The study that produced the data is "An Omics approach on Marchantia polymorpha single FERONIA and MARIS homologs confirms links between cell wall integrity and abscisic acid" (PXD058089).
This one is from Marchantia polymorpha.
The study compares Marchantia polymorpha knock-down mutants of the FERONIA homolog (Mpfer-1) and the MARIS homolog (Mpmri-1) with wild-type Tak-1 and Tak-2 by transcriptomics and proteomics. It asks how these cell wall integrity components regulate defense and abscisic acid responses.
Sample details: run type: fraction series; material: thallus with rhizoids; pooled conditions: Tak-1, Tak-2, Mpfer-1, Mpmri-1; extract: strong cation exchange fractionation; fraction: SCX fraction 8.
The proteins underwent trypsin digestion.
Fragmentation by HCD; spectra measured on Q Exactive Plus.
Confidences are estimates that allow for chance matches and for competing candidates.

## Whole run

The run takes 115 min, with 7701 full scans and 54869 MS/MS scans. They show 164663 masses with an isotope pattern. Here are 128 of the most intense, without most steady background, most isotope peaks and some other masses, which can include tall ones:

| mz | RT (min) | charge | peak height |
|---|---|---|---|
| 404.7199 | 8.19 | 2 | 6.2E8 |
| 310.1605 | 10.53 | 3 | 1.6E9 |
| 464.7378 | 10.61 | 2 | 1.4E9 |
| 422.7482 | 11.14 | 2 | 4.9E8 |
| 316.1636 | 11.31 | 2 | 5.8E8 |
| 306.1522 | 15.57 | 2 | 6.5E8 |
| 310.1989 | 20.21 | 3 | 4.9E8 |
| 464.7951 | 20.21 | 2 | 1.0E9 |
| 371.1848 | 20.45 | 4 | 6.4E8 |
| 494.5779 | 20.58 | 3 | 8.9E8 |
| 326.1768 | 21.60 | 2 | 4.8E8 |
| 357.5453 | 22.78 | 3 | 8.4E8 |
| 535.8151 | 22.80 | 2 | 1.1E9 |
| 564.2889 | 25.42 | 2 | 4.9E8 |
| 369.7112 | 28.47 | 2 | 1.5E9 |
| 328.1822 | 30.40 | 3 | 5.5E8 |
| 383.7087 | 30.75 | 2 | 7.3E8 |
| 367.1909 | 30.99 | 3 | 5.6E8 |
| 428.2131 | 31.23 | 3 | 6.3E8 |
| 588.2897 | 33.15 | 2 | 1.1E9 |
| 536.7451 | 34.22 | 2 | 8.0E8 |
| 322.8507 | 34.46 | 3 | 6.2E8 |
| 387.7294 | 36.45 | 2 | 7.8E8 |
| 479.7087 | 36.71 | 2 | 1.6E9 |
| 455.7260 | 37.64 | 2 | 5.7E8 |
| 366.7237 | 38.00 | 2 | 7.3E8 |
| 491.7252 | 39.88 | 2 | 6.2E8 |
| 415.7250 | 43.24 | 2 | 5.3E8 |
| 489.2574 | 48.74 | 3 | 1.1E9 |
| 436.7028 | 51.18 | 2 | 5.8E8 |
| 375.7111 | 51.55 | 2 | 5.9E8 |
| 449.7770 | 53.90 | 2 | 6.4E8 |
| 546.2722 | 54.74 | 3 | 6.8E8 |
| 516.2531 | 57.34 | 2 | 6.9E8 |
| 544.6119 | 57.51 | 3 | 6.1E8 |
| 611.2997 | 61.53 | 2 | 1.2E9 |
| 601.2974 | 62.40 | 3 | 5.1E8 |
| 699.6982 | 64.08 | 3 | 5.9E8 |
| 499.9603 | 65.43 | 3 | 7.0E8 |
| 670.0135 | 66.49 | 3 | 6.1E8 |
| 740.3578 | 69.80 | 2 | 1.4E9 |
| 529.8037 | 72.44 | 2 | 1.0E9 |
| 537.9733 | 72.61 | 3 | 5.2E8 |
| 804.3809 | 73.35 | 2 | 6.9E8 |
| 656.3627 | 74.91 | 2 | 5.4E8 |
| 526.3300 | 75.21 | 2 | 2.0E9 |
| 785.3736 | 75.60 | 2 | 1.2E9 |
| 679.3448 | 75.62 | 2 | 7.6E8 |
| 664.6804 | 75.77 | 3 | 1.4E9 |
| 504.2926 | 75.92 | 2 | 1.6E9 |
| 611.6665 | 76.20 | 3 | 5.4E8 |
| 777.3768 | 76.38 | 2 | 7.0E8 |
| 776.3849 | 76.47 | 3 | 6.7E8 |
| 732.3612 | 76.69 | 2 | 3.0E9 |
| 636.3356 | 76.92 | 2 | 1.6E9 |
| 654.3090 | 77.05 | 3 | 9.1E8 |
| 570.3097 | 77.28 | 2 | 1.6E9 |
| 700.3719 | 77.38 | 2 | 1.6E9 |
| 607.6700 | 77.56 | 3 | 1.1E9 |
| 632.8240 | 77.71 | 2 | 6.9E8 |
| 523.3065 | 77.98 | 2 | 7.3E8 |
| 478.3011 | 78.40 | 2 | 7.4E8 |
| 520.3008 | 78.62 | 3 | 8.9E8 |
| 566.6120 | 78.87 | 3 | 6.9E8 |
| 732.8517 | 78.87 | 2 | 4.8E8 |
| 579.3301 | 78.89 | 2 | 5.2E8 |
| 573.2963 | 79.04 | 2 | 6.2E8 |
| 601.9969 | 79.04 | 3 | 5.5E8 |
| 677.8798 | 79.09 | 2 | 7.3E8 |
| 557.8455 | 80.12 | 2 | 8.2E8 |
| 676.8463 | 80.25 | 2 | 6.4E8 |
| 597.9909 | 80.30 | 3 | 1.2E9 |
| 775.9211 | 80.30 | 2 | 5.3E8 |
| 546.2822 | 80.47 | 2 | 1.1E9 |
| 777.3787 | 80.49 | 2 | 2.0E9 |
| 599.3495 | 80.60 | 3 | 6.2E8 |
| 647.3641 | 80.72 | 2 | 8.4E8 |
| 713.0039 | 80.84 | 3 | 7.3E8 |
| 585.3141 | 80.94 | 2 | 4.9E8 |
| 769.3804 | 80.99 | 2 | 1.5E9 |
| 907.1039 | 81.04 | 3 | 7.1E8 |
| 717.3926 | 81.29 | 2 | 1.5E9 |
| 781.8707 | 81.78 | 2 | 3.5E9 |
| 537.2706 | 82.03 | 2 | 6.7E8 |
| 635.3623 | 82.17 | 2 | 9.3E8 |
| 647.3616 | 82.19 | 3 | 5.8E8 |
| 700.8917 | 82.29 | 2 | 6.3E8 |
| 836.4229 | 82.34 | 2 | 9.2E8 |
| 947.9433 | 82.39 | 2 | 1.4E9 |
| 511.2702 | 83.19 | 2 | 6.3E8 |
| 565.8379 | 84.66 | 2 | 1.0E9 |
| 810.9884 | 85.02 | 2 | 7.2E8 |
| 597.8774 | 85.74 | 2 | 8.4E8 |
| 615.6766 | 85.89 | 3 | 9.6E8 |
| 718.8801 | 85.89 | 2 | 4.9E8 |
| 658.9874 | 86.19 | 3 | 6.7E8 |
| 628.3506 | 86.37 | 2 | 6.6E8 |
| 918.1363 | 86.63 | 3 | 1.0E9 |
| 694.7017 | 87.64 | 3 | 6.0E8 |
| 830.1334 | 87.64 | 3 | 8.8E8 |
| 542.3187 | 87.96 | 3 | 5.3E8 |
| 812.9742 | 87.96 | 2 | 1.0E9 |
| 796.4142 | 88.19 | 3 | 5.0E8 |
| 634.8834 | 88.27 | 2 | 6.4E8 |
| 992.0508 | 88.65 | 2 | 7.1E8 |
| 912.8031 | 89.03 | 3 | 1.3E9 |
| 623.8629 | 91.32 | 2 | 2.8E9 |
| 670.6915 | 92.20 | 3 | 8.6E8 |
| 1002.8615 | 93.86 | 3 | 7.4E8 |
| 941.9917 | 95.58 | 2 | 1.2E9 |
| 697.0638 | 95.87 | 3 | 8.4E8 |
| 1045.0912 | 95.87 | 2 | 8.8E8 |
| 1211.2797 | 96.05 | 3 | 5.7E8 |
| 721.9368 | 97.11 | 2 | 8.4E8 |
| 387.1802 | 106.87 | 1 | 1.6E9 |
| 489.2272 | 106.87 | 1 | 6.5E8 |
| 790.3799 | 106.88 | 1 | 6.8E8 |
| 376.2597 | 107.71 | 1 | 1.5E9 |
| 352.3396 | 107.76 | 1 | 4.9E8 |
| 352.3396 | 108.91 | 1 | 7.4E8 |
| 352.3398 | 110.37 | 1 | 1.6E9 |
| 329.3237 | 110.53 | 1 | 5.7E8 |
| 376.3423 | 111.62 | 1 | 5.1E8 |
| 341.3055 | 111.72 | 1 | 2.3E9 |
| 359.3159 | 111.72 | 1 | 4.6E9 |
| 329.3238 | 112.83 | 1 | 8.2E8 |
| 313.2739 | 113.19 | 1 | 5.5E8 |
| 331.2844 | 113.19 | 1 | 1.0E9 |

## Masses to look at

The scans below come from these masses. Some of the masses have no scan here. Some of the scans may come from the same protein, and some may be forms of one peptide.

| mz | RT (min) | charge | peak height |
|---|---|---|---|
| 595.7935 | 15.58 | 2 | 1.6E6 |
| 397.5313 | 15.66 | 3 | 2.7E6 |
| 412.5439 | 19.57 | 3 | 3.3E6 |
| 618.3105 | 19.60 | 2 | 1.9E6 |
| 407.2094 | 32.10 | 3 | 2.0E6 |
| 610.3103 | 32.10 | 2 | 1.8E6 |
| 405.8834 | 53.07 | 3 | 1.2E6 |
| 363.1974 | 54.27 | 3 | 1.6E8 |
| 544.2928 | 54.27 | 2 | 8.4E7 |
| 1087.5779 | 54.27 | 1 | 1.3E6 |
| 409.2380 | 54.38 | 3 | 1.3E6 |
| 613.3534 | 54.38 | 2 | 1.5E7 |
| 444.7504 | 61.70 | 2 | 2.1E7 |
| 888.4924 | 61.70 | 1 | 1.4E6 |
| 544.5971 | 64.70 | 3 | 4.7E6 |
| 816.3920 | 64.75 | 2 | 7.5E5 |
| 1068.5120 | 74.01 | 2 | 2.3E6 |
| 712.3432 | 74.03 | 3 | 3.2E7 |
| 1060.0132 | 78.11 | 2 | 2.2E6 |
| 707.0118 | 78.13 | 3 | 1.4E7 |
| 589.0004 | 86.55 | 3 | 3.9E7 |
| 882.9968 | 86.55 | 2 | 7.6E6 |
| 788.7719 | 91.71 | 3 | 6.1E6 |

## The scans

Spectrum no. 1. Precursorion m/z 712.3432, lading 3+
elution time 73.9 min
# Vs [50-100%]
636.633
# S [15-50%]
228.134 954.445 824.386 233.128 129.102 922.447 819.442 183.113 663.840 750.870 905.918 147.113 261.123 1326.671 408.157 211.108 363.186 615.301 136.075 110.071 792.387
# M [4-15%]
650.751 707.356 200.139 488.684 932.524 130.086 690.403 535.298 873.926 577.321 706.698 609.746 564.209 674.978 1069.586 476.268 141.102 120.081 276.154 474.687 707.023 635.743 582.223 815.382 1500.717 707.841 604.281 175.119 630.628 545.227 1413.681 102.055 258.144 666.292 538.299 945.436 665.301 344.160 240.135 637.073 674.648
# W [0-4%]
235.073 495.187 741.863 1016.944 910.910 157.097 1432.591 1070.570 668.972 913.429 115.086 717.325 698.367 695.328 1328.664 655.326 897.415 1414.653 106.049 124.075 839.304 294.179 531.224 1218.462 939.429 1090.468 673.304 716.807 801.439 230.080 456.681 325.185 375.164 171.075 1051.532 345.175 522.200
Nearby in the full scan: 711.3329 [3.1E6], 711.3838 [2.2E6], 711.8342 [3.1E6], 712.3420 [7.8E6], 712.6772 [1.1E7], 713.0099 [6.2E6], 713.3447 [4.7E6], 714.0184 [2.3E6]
Identified fragments: 147.113 is y1, 276.154 is y2, 363.186 is y3, 476.268 is y4, 577.321 is y5, 690.403 is y6, 819.442 is y7, 932.524 is y8, 1069.586 is y9, 535.298 is y9^2, 615.301 is y10^2, 1326.671 is y11, 663.840 is y11^2, 1413.681 is y12, 707.356 is y12^2, 1500.717 is y13, 750.870 is y13^2, 824.386 is y14^2, 905.918 is y15^2, 604.281 is y15^3, 954.445 is y16^2, 636.633 is y16^3, 674.648 is y17^3, 228.134 is b2, 325.185 is b3, 129.102 is y1-H2O, 130.086 is y1-NH3, 258.144 is y2-H2O, 345.175 is y3-H2O, 801.439 is y7-H2O, 655.326 is y11-NH3^2, 741.863 is y13-H2O^2, 792.387 is y14-CH4SO^2, 815.382 is y14-H2O^2, 897.415 is y15-NH3^2, 922.447 is y16-CH4SO^2, 945.436 is y16-H2O^2, 211.108 is b2-NH3, 200.139 is a2, 233.128 is int(PY-CO), 235.073 is int(M[Oxidation]S), 261.123 is int(PY), 375.164 is int(NPY), 408.157 is int(PYM[Oxidation]), 495.187 is int(PYM[Oxidation]S), 522.200 is int(NPYM[Oxidation]), 582.223 is int(PYM[Oxidation]SS), 102.055 is immonium E, 110.071 is immonium H, 136.075 is immonium Y, 674.978 is y17^3 13C
Assignment: INPYM[Oxidation]SSPC[Carbamidomethyl]HIELTLSEK
Estimated confidence: firm, 99%

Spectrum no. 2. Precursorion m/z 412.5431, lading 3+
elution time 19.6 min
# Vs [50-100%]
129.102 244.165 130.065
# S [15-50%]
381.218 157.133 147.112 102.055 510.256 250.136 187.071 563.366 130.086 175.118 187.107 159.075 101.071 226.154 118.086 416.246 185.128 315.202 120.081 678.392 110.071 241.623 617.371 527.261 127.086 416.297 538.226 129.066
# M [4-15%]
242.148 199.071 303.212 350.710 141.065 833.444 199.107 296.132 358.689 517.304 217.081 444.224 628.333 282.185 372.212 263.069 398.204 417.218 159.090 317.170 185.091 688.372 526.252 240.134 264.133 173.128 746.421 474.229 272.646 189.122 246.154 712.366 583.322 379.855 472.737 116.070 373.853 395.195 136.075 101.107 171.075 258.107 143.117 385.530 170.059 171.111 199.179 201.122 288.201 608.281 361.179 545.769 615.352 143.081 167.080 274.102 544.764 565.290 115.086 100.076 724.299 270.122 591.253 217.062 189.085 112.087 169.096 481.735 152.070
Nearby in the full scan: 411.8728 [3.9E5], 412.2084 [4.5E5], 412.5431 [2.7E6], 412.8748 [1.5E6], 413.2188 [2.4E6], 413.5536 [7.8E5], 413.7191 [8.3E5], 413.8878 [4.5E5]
Identified fragments: 147.112 is y1, 244.165 is y2, 315.202 is y3, 416.246 is y4, 517.304 is y5, 444.224 is b3, 591.253 is b4, 296.132 is b4^2, 129.102 is y1-H2O, 130.086 is y1-NH3, 226.154 is y2-H2O, 628.333 is y6-NH3, 240.134 is b2-H2O, 527.261 is b4-CH4SO, 101.107 is a1, 101.071 is immonium Q, 102.055 is immonium E, 159.090 is immonium W
Assignment: KEWM[Oxidation]QTTAPK
Estimated confidence: firm, 99%

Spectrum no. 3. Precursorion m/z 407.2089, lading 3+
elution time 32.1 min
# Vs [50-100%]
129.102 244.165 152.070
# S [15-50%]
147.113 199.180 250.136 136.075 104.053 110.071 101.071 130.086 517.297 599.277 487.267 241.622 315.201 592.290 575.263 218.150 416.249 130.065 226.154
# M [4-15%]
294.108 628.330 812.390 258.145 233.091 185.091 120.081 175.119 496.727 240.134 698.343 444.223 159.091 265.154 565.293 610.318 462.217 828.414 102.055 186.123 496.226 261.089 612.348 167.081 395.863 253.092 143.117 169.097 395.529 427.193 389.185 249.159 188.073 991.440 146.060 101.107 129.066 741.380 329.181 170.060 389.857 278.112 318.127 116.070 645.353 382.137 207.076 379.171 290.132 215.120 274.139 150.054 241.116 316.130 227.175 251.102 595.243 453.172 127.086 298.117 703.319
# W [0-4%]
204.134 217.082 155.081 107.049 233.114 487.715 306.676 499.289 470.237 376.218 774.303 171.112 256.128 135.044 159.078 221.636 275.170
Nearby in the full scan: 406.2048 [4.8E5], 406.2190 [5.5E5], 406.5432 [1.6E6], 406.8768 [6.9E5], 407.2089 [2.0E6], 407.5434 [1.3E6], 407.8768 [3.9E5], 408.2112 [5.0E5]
Against scan 2, the neutral mass is about 16.00 Da lighter. The peaks in common include that scan's b3, y1, y2, y3, y4 and y5. Moved by the same mass: that scan's b4 to 575.263.
Identified fragments: 147.113 is y1, 244.165 is y2, 315.201 is y3, 416.249 is y4, 517.297 is y5, 645.353 is y6, 258.145 is b2, 444.223 is b3, 575.263 is b4, 703.319 is b5, 129.102 is y1-H2O, 130.086 is y1-NH3, 226.154 is y2-H2O, 499.289 is y5-H2O, 628.330 is y6-NH3, 240.134 is b2-H2O, 241.116 is b2-NH3, 427.193 is b3-NH3, 101.107 is a1, 256.128 is int(TTA-H2O), 274.139 is int(TTA), 101.071 is immonium Q, 102.055 is immonium E, 104.053 is immonium M, 159.091 is immonium W
Assignment: KEWMQTTAPK
Estimated confidence: firm, 99%

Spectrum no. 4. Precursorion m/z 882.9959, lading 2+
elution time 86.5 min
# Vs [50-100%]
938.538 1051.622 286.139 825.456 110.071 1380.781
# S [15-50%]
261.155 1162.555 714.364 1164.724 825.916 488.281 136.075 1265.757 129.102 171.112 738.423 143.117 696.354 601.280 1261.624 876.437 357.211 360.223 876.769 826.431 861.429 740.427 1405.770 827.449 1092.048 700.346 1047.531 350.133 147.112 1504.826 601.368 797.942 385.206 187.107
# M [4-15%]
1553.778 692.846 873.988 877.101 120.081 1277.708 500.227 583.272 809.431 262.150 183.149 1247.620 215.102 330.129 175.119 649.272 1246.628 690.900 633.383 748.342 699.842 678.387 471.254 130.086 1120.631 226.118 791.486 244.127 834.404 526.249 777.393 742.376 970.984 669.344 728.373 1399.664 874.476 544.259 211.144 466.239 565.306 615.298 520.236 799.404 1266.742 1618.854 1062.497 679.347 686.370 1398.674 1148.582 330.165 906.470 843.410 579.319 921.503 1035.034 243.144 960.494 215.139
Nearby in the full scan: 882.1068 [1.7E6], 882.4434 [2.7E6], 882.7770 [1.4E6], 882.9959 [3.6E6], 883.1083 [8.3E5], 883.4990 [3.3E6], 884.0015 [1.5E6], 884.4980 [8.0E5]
Identified fragments: 147.112 is y1, 261.155 is y2, 360.223 is y3, 488.281 is y4, 601.368 is y5, 738.423 is y6, 825.456 is y7, 938.538 is y8, 1051.622 is y9, 1265.757 is y11, 633.383 is y11^2, 1380.781 is y12, 690.900 is y12^2, 740.427 is y13^2, 797.942 is y14^2, 171.112 is b2, 286.139 is b3, 385.206 is b4, 601.280 is b6, 714.364 is b7, 827.449 is b8, 1277.708 is b12, 1405.770 is b13, 1504.826 is b14, 129.102 is y1-H2O, 130.086 is y1-NH3, 243.144 is y2-H2O, 244.127 is y2-NH3, 471.254 is y4-NH3, 583.272 is b6-H2O, 696.354 is b7-H2O, 809.431 is b8-H2O, 143.117 is a2, 357.211 is a4, 686.370 is a7, 873.988 is parent-H2O^2, 874.476 is parent-NH3^2, 187.107 is int(DV-CO), 215.102 is int(DV), 215.139 is int(TL), 330.129 is int(DVD), 330.165 is int(DTL), 466.239 is int(SHIQ), 110.071 is immonium H
Assignment: GLDVDTLIISHIQVNK
Estimated confidence: firm, 99%

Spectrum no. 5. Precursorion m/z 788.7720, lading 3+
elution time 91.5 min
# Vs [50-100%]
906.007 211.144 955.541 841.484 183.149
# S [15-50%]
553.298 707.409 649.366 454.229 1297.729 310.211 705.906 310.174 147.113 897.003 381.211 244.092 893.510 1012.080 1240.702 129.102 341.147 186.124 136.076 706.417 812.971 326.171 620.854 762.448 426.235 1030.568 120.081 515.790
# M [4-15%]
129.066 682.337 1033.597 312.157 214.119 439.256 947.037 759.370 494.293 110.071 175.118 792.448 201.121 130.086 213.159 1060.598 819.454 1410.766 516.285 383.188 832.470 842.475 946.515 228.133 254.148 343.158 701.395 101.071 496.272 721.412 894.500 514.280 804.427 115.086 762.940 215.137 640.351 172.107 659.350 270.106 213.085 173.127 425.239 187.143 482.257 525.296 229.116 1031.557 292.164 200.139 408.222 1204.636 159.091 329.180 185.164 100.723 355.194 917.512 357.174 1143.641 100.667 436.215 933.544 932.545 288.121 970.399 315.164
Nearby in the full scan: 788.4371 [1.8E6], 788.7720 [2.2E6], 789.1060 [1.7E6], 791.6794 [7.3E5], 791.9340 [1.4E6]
Identified fragments: 147.113 is y1, 310.174 is y2, 381.211 is y3, 494.293 is y4, 721.412 is y7, 792.448 is y8, 893.510 is y9, 1030.568 is y10, 515.790 is y10^2, 1143.641 is y11, 1240.702 is y12, 620.854 is y12^2, 1297.729 is y13, 649.366 is y13^2, 705.906 is y14^2, 762.448 is y15^2, 812.971 is y16^2, 841.484 is y17^2, 906.007 is y18^2, 955.541 is y19^2, 1012.080 is y20^2, 1060.598 is y21^2, 707.409 is y21^3, 129.066 is b2, 244.092 is b3, 341.147 is b4, 454.229 is b5, 553.298 is b6, 682.337 is b7, 129.102 is y1-H2O, 130.086 is y1-NH3, 292.164 is y2-H2O, 640.351 is y13-H2O^2, 832.470 is y17-H2O^2, 897.003 is y18-H2O^2, 947.037 is y19-NH3^2, 436.215 is b5-H2O, 101.071 is a2, 426.235 is a5, 183.149 is int(PL-CO), 185.164 is int(LV-CO), 187.143 is int(TL-CO), 201.121 is int(VE-CO), 211.144 is int(PL), 213.085 is int(DP), 213.159 is int(LV), 215.137 is int(TL), 228.133 is int(AGV), 229.116 is int(VE), 270.106 is int(GDP), 288.121 is int(EGT), 310.211 is int(PLV), 326.171 is int(DPL), 425.239 is int(DPLV), 439.256 is int(PLVE), 110.071 is immonium H, 136.076 is immonium Y
Assignment: AGDPLVEGTLLGPLHTAAGVIAYK selected as M+1
Estimated confidence: firm, 99%

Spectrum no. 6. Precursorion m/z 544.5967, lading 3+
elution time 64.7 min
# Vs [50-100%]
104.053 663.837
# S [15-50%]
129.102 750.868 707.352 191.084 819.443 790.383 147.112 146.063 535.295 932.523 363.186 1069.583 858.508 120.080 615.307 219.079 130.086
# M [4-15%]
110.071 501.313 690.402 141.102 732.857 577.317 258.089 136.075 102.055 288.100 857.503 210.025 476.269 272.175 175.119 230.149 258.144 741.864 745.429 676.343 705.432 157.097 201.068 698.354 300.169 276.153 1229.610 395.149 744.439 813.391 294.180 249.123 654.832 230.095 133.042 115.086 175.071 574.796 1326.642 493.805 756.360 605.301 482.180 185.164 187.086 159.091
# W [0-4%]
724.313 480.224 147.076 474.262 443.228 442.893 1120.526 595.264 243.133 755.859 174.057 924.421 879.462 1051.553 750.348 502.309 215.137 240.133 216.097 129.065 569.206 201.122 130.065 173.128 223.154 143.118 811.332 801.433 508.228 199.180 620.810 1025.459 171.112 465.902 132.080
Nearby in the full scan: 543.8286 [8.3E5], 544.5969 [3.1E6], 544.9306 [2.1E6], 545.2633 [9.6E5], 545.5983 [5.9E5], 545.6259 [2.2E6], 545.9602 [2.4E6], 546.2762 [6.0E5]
Compared with scan 1, the neutral mass is about 503.24 Da lighter. Recurring here: scan 1's y7, y8, y9, y9^2, y10^2, y11^2, y12^2 and y13^2.
Identified fragments: 147.112 is y1, 276.153 is y2, 363.186 is y3, 476.269 is y4, 577.317 is y5, 690.402 is y6, 819.443 is y7, 932.523 is y8, 1069.583 is y9, 535.295 is y9^2, 1229.610 is y10, 615.307 is y10^2, 663.837 is y11^2, 442.893 is y11^3, 707.352 is y12^2, 750.868 is y13^2, 219.079 is b2, 129.102 is y1-H2O, 130.086 is y1-NH3, 258.144 is y2-H2O, 801.433 is y7-H2O, 654.832 is y11-H2O^2, 698.354 is y12-H2O^2, 741.864 is y13-H2O^2, 201.068 is b2-H2O, 288.100 is b3-H2O, 191.084 is a2, 147.076 is int(SS-CO), 173.128 is int(LS-CO), 175.071 is int(SS), 201.122 is int(LS), 215.137 is int(LT), 230.095 is int(PC[Carbamidomethyl]-CO), 243.133 is int(IE), 258.089 is int(PC[Carbamidomethyl]), 395.149 is int(PC[Carbamidomethyl]H), 482.180 is int(SPC[Carbamidomethyl]H), 508.228 is int(PC[Carbamidomethyl]HI), 102.055 is immonium E, 104.053 is immonium M, 110.071 is immonium H, 133.042 is immonium C(cam), 443.228 is y11^3 13C
Assignment: MSSPC[Carbamidomethyl]HIELTLSEK
Estimated confidence: firm, 99%

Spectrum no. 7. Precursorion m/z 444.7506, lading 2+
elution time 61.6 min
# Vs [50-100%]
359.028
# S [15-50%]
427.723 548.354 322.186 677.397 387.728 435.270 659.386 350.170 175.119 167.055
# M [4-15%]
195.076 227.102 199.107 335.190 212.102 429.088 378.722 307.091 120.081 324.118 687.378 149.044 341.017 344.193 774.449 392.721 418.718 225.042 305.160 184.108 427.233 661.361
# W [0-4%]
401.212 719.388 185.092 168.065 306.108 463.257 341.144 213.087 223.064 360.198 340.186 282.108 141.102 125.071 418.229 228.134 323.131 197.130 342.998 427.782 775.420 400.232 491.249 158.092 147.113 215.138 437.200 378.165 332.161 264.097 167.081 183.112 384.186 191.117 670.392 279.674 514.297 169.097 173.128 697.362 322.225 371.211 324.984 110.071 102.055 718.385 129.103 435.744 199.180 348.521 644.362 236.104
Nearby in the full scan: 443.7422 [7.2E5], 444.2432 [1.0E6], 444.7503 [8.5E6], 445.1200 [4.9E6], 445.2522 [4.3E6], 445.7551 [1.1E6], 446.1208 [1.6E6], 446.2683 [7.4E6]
Identified fragments: 175.119 is y1, 322.186 is y2, 435.270 is y3, 548.354 is y4, 677.397 is y5, 774.449 is y6, 387.728 is y6^2, 212.102 is b2, 341.144 is b3, 158.092 is y1-NH3, 305.160 is y2-NH3, 659.386 is y5-H2O, 378.722 is y6-H2O^2, 195.076 is b2-NH3, 323.131 is b3-H2O, 324.118 is b3-NH3, 437.200 is b4-NH3, 184.108 is a2, 435.744 is parent-H2O^2, 199.107 is int(PE-CO), 227.102 is int(PE), 340.186 is int(PEL), 102.055 is immonium E, 120.081 is immonium F
Assignment: NPELIFR
Estimated confidence: firm, 99%

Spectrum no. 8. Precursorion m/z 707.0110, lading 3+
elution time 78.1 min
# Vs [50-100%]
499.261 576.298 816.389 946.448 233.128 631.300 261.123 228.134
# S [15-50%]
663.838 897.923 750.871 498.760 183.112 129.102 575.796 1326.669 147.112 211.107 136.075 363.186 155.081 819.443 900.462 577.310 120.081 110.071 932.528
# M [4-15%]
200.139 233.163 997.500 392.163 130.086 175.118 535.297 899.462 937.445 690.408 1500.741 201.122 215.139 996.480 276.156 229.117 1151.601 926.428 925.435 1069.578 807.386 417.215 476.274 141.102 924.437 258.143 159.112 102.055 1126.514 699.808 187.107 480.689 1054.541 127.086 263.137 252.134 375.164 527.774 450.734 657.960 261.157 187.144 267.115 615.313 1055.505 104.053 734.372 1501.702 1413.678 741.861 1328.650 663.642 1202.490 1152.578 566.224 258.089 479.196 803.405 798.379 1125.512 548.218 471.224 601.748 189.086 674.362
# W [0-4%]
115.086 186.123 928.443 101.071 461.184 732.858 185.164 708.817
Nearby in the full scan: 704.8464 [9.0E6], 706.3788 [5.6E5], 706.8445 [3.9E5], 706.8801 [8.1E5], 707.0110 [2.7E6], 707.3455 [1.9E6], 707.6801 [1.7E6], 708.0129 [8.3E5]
Compared with scan 1, the neutral mass is about 16.00 Da lighter. The peaks in common include that scan's y8, y9, y9^2, y10^2, y11, y11^2, y13 and y13^2. Shifted by that mass, divided by the ion's charge: that scan's y14^2 to 816.389, y15^2 to 897.923, y16^2 to 946.448, y16^3 to 631.300.
Identified fragments: 147.112 is y1, 276.156 is y2, 363.186 is y3, 476.274 is y4, 690.408 is y6, 819.443 is y7, 932.528 is y8, 1069.578 is y9, 535.297 is y9^2, 615.313 is y10^2, 1326.669 is y11, 663.838 is y11^2, 1500.741 is y13, 750.871 is y13^2, 816.389 is y14^2, 897.923 is y15^2, 946.448 is y16^2, 631.300 is y16^3, 228.134 is b2, 129.102 is y1-H2O, 130.086 is y1-NH3, 258.143 is y2-H2O, 741.861 is y13-H2O^2, 807.386 is y14-H2O^2, 937.445 is y16-H2O^2, 211.107 is b2-NH3, 471.224 is b4-NH3, 200.139 is a2, 183.112 is int(LS-H2O), 187.144 is int(LT-CO), 201.122 is int(LS), 215.139 is int(LT), 233.128 is int(PY-CO), 258.089 is int(PC[Carbamidomethyl]), 261.123 is int(PY), 375.164 is int(NPY), 392.163 is int(PYM), 479.196 is int(PYMS), 566.224 is int(PYMSS), 102.055 is immonium E, 104.053 is immonium M, 110.071 is immonium H, 136.075 is immonium Y
Assignment: INPYMSSPC[Carbamidomethyl]HIELTLSEK
Estimated confidence: firm, 99%

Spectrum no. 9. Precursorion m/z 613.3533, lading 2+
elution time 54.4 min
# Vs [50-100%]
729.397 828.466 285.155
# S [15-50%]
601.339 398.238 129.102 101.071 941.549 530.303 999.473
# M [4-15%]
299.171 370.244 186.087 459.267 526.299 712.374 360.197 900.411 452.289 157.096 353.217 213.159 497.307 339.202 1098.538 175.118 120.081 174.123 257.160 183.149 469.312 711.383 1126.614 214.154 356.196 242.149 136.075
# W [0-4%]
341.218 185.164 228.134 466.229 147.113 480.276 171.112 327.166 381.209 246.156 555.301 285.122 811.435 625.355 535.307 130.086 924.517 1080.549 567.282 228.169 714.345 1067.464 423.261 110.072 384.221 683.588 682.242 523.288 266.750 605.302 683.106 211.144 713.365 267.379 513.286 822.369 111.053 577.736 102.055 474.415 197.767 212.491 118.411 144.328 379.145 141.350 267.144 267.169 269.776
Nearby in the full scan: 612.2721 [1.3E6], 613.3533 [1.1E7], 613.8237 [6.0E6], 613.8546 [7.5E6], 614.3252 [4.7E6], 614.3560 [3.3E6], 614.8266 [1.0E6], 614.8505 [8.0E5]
Identified fragments: 175.118 is y1, 246.156 is y2, 360.197 is y3, 459.267 is y4, 530.303 is y5, 601.339 is y6, 729.397 is y7, 828.466 is y8, 941.549 is y9, 535.307 is y10^2, 157.096 is b2, 285.155 is b3, 398.238 is b4, 497.307 is b5, 712.374 is y7-NH3, 811.435 is y8-NH3, 924.517 is y9-NH3, 555.301 is y11-NH3^2, 267.144 is b3-H2O, 381.209 is b4-NH3, 480.276 is b5-NH3, 129.102 is a2, 257.160 is a3, 370.244 is a4, 469.312 is a5, 171.112 is int(AV), 185.164 is int(LV-CO), 186.087 is int(GQ), 213.159 is int(LV), 214.154 is int(QL-CO), 228.134 is int(VQ), 242.149 is int(QL), 299.171 is int(GQL), 341.218 is int(QLV), 101.071 is immonium Q
Assignment: VGQLVQAAVNAR
Estimated confidence: firm, 99%
Further peaks fit a co-eluting peptide: KVVGEFTFGDK (2+), giving 147.113 is y1, 228.169 is b2, 466.229 is y4, 714.345 is y6, 900.411 is y8, 999.473 is y9, 1098.538 is y10

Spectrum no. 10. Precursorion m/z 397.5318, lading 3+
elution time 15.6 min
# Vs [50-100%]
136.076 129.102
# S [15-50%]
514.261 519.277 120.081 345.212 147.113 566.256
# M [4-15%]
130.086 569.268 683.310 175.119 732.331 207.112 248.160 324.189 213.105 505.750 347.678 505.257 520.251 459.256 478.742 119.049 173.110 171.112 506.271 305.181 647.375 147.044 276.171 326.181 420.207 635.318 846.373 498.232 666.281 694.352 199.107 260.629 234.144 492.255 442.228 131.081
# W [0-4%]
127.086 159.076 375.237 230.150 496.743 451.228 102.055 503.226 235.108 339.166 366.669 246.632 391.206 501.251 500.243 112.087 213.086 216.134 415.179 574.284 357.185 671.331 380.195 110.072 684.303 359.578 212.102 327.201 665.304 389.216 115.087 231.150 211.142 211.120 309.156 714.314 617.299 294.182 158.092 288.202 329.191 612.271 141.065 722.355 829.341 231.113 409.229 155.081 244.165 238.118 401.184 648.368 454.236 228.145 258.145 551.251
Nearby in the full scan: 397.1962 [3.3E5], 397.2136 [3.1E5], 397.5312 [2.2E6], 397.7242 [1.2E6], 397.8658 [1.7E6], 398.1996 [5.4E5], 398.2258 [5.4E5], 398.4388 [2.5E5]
Identified fragments: 147.113 is y1, 248.160 is y2, 345.212 is y3, 173.110 is y3^2, 459.256 is y4, 574.284 is y5, 671.331 is y6, 478.742 is y8^2, 514.261 is y9^2, 235.108 is b2, 391.206 is b3, 520.251 is b4, 260.629 is b4^2, 617.299 is b5, 309.156 is b5^2, 732.331 is b6, 366.669 is b6^2, 846.373 is b7, 129.102 is y1-H2O, 130.086 is y1-NH3, 230.150 is y2-H2O, 327.201 is y3-H2O, 442.228 is y4-NH3, 505.257 is y9-H2O^2, 505.750 is y9-NH3^2, 503.226 is b4-NH3, 714.314 is b6-H2O, 829.341 is b7-NH3, 415.179 is b7-NH3^2, 207.112 is a2, 492.255 is a4, 171.112 is int(PT-CO), 199.107 is int(PT), 212.102 is int(NP), 213.086 is int(PD), 228.145 is int(AR), 357.185 is int(ARE), 498.232 is int(REPD), 102.055 is immonium E, 112.087 is immonium R-NH3, 136.076 is immonium Y
Assignment: YAREPDNPTK
Estimated confidence: firm, 99%

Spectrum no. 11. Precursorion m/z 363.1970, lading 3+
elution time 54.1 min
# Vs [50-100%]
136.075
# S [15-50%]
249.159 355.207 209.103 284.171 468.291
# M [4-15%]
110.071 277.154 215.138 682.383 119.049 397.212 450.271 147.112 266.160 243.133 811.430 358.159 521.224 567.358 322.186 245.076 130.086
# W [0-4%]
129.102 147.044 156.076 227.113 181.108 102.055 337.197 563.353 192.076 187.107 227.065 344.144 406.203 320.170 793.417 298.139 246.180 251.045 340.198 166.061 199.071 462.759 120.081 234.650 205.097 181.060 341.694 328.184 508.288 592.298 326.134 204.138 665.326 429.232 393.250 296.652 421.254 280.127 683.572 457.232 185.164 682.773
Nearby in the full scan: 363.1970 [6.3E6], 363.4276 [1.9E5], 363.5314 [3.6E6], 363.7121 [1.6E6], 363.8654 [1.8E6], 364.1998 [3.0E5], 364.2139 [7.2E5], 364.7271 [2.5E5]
Identified fragments: 147.112 is y1, 284.171 is y2, 355.207 is y3, 468.291 is y4, 234.650 is y4^2, 567.358 is y5, 682.383 is y6, 341.694 is y6^2, 811.430 is y7, 462.759 is y8^2, 277.154 is b2, 406.203 is b3, 521.224 is b4, 129.102 is y1-H2O, 130.086 is y1-NH3, 266.160 is y2-H2O, 337.197 is y3-H2O, 793.417 is y7-H2O, 397.212 is y7-H2O^2, 249.159 is a2, 181.108 is int(AH-CO), 209.103 is int(AH), 215.138 is int(LE-CO), 227.065 is int(ED-H2O), 243.133 is int(LE), 245.076 is int(ED), 322.186 is int(LAH), 326.134 is int(EDV-H2O), 328.184 is int(DVL), 344.144 is int(EDV), 358.159 is int(LED), 421.254 is int(VLAH), 102.055 is immonium E, 110.071 is immonium H, 136.075 is immonium Y
Assignment: YLEDVLAHK
Estimated confidence: firm, 99%

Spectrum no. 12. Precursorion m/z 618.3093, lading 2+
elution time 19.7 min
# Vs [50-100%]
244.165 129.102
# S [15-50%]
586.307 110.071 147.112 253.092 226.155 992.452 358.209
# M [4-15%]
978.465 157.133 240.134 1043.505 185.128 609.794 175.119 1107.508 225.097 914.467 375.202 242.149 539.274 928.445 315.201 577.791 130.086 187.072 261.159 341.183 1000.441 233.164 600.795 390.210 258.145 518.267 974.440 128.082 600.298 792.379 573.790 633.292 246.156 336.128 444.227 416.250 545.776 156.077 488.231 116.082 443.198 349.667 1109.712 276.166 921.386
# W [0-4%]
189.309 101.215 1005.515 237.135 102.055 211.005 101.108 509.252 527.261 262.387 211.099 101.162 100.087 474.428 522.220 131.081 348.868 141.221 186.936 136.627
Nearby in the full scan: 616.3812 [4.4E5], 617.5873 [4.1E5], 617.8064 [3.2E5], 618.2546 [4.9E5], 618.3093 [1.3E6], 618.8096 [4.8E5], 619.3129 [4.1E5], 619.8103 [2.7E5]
Same neutral mass as scan 2, at another charge and at about the same time. Recurring here: scan 2's b3, y1, y2, y3 and y4.
Identified fragments: 147.112 is y1, 244.165 is y2, 315.201 is y3, 416.250 is y4, 792.379 is y7, 978.465 is y8, 1107.508 is y9, 258.145 is b2, 444.227 is b3, 992.452 is b8, 129.102 is y1-H2O, 130.086 is y1-NH3, 226.155 is y2-H2O, 914.467 is y8-CH4SO, 240.134 is b2-H2O, 527.261 is b4-CH4SO, 928.445 is b8-CH4SO, 974.440 is b8-H2O, 101.108 is a1, 586.307 is parent-CH4SO^2, 609.794 is parent-NH3^2, 102.055 is immonium E
Assignment: KEWM[Oxidation]QTTAPK
Estimated confidence: firm, 99%

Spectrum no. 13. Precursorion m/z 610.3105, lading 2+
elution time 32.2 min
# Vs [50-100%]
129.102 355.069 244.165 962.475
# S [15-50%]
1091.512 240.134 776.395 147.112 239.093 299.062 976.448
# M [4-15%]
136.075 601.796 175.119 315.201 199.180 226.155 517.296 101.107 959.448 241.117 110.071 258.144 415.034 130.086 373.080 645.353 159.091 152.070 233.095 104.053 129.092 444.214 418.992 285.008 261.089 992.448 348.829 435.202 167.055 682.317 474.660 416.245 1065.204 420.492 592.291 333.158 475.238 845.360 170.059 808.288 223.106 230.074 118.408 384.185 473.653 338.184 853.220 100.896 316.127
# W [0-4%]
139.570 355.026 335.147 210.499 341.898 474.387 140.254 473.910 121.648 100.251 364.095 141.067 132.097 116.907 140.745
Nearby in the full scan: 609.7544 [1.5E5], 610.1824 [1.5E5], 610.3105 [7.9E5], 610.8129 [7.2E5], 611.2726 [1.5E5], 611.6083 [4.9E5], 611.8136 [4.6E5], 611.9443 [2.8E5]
The same neutral mass as scan 3, in a different charge state and at about the same time. Shared peaks include that scan's b2, y1, y2, y3, y4, y5 and y6.
Identified fragments: 147.112 is y1, 244.165 is y2, 315.201 is y3, 416.245 is y4, 517.296 is y5, 645.353 is y6, 776.395 is y7, 962.475 is y8, 1091.512 is y9, 258.144 is b2, 976.448 is b8, 129.102 is y1-H2O, 130.086 is y1-NH3, 226.155 is y2-H2O, 240.134 is b2-H2O, 241.117 is b2-NH3, 101.107 is a1, 601.796 is parent-NH3^2, 316.127 is int(EW), 104.053 is immonium M, 159.091 is immonium W
Assignment: KEWMQTTAPK
Estimated confidence: firm, 99%

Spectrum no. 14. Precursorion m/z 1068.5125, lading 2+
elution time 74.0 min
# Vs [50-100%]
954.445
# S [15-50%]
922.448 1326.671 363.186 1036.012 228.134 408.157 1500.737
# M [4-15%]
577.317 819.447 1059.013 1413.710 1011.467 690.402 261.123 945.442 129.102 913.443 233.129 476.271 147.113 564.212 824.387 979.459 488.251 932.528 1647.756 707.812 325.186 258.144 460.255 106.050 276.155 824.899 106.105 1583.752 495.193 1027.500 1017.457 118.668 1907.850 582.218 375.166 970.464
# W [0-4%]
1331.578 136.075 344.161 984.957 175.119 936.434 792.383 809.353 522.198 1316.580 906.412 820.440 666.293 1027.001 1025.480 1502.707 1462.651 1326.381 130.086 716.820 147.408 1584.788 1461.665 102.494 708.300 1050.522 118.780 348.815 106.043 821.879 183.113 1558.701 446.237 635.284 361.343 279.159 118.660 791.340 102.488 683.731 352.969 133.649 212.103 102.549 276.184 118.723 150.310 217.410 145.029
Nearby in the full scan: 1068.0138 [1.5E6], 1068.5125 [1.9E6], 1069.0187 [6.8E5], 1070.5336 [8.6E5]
Identified fragments: 147.113 is y1, 276.155 is y2, 363.186 is y3, 476.271 is y4, 577.317 is y5, 690.402 is y6, 819.447 is y7, 932.528 is y8, 1326.671 is y11, 1413.710 is y12, 1500.737 is y13, 1647.756 is y14, 824.387 is y14^2, 954.445 is y16^2, 1011.467 is y17^2, 228.134 is b2, 325.186 is b3, 488.251 is b4, 635.284 is b5, 809.353 is b7, 1316.580 is b11, 1558.701 is b13, 129.102 is y1-H2O, 130.086 is y1-NH3, 258.144 is y2-H2O, 922.448 is y16-CH4SO^2, 945.442 is y16-H2O^2, 791.340 is b7-H2O, 460.255 is a4, 1036.012 is parent-CH4SO^2, 1059.013 is parent-H2O^2, 212.103 is int(NP), 233.129 is int(PY-CO), 261.123 is int(PY), 375.166 is int(NPY), 408.157 is int(PYM[Oxidation]), 495.193 is int(PYM[Oxidation]S), 522.198 is int(NPYM[Oxidation]), 136.075 is immonium Y
Assignment: INPYM[Oxidation]SSPC[Carbamidomethyl]HIELTLSEK selected as M+1
Estimated confidence: firm, 99%

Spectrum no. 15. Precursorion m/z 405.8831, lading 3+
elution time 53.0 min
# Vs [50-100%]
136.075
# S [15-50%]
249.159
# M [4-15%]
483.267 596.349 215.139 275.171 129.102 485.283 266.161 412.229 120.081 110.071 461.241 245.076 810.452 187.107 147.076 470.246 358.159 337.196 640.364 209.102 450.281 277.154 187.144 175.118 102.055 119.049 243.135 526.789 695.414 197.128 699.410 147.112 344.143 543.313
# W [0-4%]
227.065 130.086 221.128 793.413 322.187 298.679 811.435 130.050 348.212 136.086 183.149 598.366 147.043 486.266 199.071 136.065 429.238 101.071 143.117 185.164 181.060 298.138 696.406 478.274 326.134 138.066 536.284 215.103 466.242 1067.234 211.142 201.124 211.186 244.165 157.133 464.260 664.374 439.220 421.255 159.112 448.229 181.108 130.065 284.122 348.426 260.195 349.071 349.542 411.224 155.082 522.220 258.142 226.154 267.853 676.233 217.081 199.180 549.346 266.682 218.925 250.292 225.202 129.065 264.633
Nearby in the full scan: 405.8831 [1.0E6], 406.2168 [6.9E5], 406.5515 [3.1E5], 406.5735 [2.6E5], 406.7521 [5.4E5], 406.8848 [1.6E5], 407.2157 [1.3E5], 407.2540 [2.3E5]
Against scan 11, the neutral mass is about 128.06 Da heavier. Shared peaks include that scan's b2. Moved by the same mass, divided by the ion's charge: scan 11's y1 to 275.171 (y2 here), y2 to 412.229 (y3 here), y3 to 483.267 (y4 here), y4 to 596.349 (y5 here), y4^2 to 298.679 (y5^2 here).
Identified fragments: 147.076 is y1, 275.171 is y2, 412.229 is y3, 483.267 is y4, 596.349 is y5, 298.679 is y5^2, 695.414 is y6, 348.212 is y6^2, 810.452 is y7, 470.246 is y8^2, 526.789 is y9^2, 277.154 is b2, 129.065 is y1-H2O, 130.050 is y1-NH3, 258.142 is y2-NH3, 466.242 is y4-NH3, 793.413 is y7-NH3, 461.241 is y8-H2O^2, 249.159 is a2, 181.108 is int(AH-CO), 187.107 is int(DV-CO), 209.102 is int(AH), 215.103 is int(DV), 215.139 is int(LE-CO), 217.081 is int(ED-CO), 227.065 is int(ED-H2O), 243.135 is int(LE), 245.076 is int(ED), 266.161 is int(HK), 322.187 is int(LAH), 326.134 is int(EDV-H2O), 337.196 is int(AHK), 344.143 is int(EDV), 358.159 is int(LED), 421.255 is int(VLAH), 450.281 is int(LAHK), 101.071 is immonium Q, 102.055 is immonium E, 110.071 is immonium H, 136.075 is immonium Y
Assignment: YLEDVLAHKQ
Estimated confidence: firm, 99%

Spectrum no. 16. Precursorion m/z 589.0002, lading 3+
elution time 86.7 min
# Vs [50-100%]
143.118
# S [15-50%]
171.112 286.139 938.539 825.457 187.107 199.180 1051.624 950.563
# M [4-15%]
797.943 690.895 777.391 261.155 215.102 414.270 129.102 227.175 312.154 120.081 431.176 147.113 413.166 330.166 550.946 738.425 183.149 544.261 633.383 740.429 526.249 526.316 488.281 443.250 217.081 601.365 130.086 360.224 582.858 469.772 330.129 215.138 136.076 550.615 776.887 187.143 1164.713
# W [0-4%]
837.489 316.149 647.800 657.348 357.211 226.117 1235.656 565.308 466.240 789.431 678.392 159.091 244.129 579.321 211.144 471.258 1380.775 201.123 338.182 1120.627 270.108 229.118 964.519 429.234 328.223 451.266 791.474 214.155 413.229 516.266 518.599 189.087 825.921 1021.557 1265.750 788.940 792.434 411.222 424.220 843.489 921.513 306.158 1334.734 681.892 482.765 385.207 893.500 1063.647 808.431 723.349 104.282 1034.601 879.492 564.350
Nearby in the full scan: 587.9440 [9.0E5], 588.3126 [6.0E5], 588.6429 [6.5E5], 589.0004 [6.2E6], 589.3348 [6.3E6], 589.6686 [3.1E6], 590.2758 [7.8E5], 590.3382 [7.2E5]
The same neutral mass as scan 4, in a different charge state and at about the same time. The peaks in common include that scan's y8, y9, y11, y11^2, y12, y12^2, y13^2 and y14^2.
Identified fragments: 147.113 is y1, 261.155 is y2, 360.224 is y3, 488.281 is y4, 601.365 is y5, 738.425 is y6, 825.457 is y7, 413.229 is y7^2, 938.539 is y8, 469.772 is y8^2, 1051.624 is y9, 526.316 is y9^2, 1164.713 is y10, 582.858 is y10^2, 1265.750 is y11, 633.383 is y11^2, 1380.775 is y12, 690.895 is y12^2, 740.429 is y13^2, 797.943 is y14^2, 171.112 is b2, 286.139 is b3, 385.207 is b4, 129.102 is y1-H2O, 130.086 is y1-NH3, 244.129 is y2-NH3, 471.258 is y4-NH3, 808.431 is y7-NH3, 921.513 is y8-NH3, 1034.601 is y9-NH3, 681.892 is y12-H2O^2, 788.940 is y14-H2O^2, 789.431 is y14-NH3^2, 143.118 is a2, 357.211 is a4, 187.107 is int(DV-CO), 187.143 is int(TL-CO), 189.087 is int(DT-CO), 199.180 is int(LI-CO), 201.123 is int(IS), 215.102 is int(DV), 215.138 is int(TL), 217.081 is int(DT), 227.175 is int(LI), 229.118 is int(LD), 312.154 is int(DTL-H2O), 316.149 is int(VDT), 328.223 is int(TLI), 330.129 is int(DVD), 330.166 is int(DTL), 338.182 is int(ISH), 429.234 is int(VDTL), 431.176 is int(DVDT), 443.250 is int(DTLI), 451.266 is int(IISH), 466.240 is int(SHIQ)
Assignment: GLDVDTLIISHIQVNK
Estimated confidence: firm, 99%

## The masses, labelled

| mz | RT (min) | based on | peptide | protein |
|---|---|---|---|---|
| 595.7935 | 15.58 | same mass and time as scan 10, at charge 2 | YAREPDNPTK | Uncharacterized protein (A0A176WFA4) |
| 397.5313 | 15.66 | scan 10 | YAREPDNPTK | Uncharacterized protein (A0A176WFA4) |
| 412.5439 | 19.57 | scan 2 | KEWM[Oxidation]QTTAPK | aldehyde dehydrogenase (NAD(+)) (A0A176WSL2) |
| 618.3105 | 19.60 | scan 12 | KEWM[Oxidation]QTTAPK | aldehyde dehydrogenase (NAD(+)) (A0A176WSL2) |
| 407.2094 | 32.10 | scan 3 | KEWMQTTAPK | aldehyde dehydrogenase (NAD(+)) (A0A176WSL2) |
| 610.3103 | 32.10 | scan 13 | KEWMQTTAPK | aldehyde dehydrogenase (NAD(+)) (A0A176WSL2) |
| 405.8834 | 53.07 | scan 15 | YLEDVLAHKQ | Uncharacterized protein (A0A176WFA4) |
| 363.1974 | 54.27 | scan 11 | YLEDVLAHK | Uncharacterized protein (A0A176WFA4) |
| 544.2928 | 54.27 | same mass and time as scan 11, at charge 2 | YLEDVLAHK | Uncharacterized protein (A0A176WFA4) |
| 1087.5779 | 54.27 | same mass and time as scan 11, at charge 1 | YLEDVLAHK | Uncharacterized protein (A0A176WFA4) |
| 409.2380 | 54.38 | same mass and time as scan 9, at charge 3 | VGQLVQAAVNAR | aldehyde dehydrogenase (NAD(+)) (A0A176WSL2) |
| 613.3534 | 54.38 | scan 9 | VGQLVQAAVNAR | aldehyde dehydrogenase (NAD(+)) (A0A176WSL2) |
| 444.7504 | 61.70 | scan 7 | NPELIFR | aldehyde dehydrogenase (NAD(+)) (A0A176WSL2) |
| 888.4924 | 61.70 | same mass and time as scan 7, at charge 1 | NPELIFR | aldehyde dehydrogenase (NAD(+)) (A0A176WSL2) |
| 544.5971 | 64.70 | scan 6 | MSSPC[Carbamidomethyl]HIELTLSEK | Uncharacterized protein (A0A176WFA4) |
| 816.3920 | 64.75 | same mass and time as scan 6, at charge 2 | MSSPC[Carbamidomethyl]HIELTLSEK | Uncharacterized protein (A0A176WFA4) |
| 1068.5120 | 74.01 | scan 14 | INPYM[Oxidation]SSPC[Carbamidomethyl]HIELTLSEK selected as M+1 | Uncharacterized protein (A0A176WFA4) |
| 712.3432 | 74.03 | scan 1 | INPYM[Oxidation]SSPC[Carbamidomethyl]HIELTLSEK | Uncharacterized protein (A0A176WFA4) |
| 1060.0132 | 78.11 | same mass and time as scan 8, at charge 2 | INPYMSSPC[Carbamidomethyl]HIELTLSEK | Uncharacterized protein (A0A176WFA4) |
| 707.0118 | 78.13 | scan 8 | INPYMSSPC[Carbamidomethyl]HIELTLSEK | Uncharacterized protein (A0A176WFA4) |
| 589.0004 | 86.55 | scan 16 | GLDVDTLIISHIQVNK | Uncharacterized protein (A0A176WFA4) |
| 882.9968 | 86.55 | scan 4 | GLDVDTLIISHIQVNK | Uncharacterized protein (A0A176WFA4) |
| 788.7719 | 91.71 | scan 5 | AGDPLVEGTLLGPLHTAAGVIAYK selected as M+1 | aldehyde dehydrogenase (NAD(+)) (A0A176WSL2) |

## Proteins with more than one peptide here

- Scans 1, 4, 6, 8, 10, 11, 14, 15 and 16: 6 peptides of Uncharacterized protein (AXG93_2018s1220, A0A176WFA4). These scans cover residues 4-13, 47-56, 107-122 and 137-154 of its 183 residues.
- Scans 2, 3, 5, 7, 9, 12 and 13: 4 peptides of aldehyde dehydrogenase (NAD(+)) (AXG93_2782s1170, A0A176WSL2). These scans cover residues 72-81, 250-261, 331-354 and 434-440 of its 511 residues.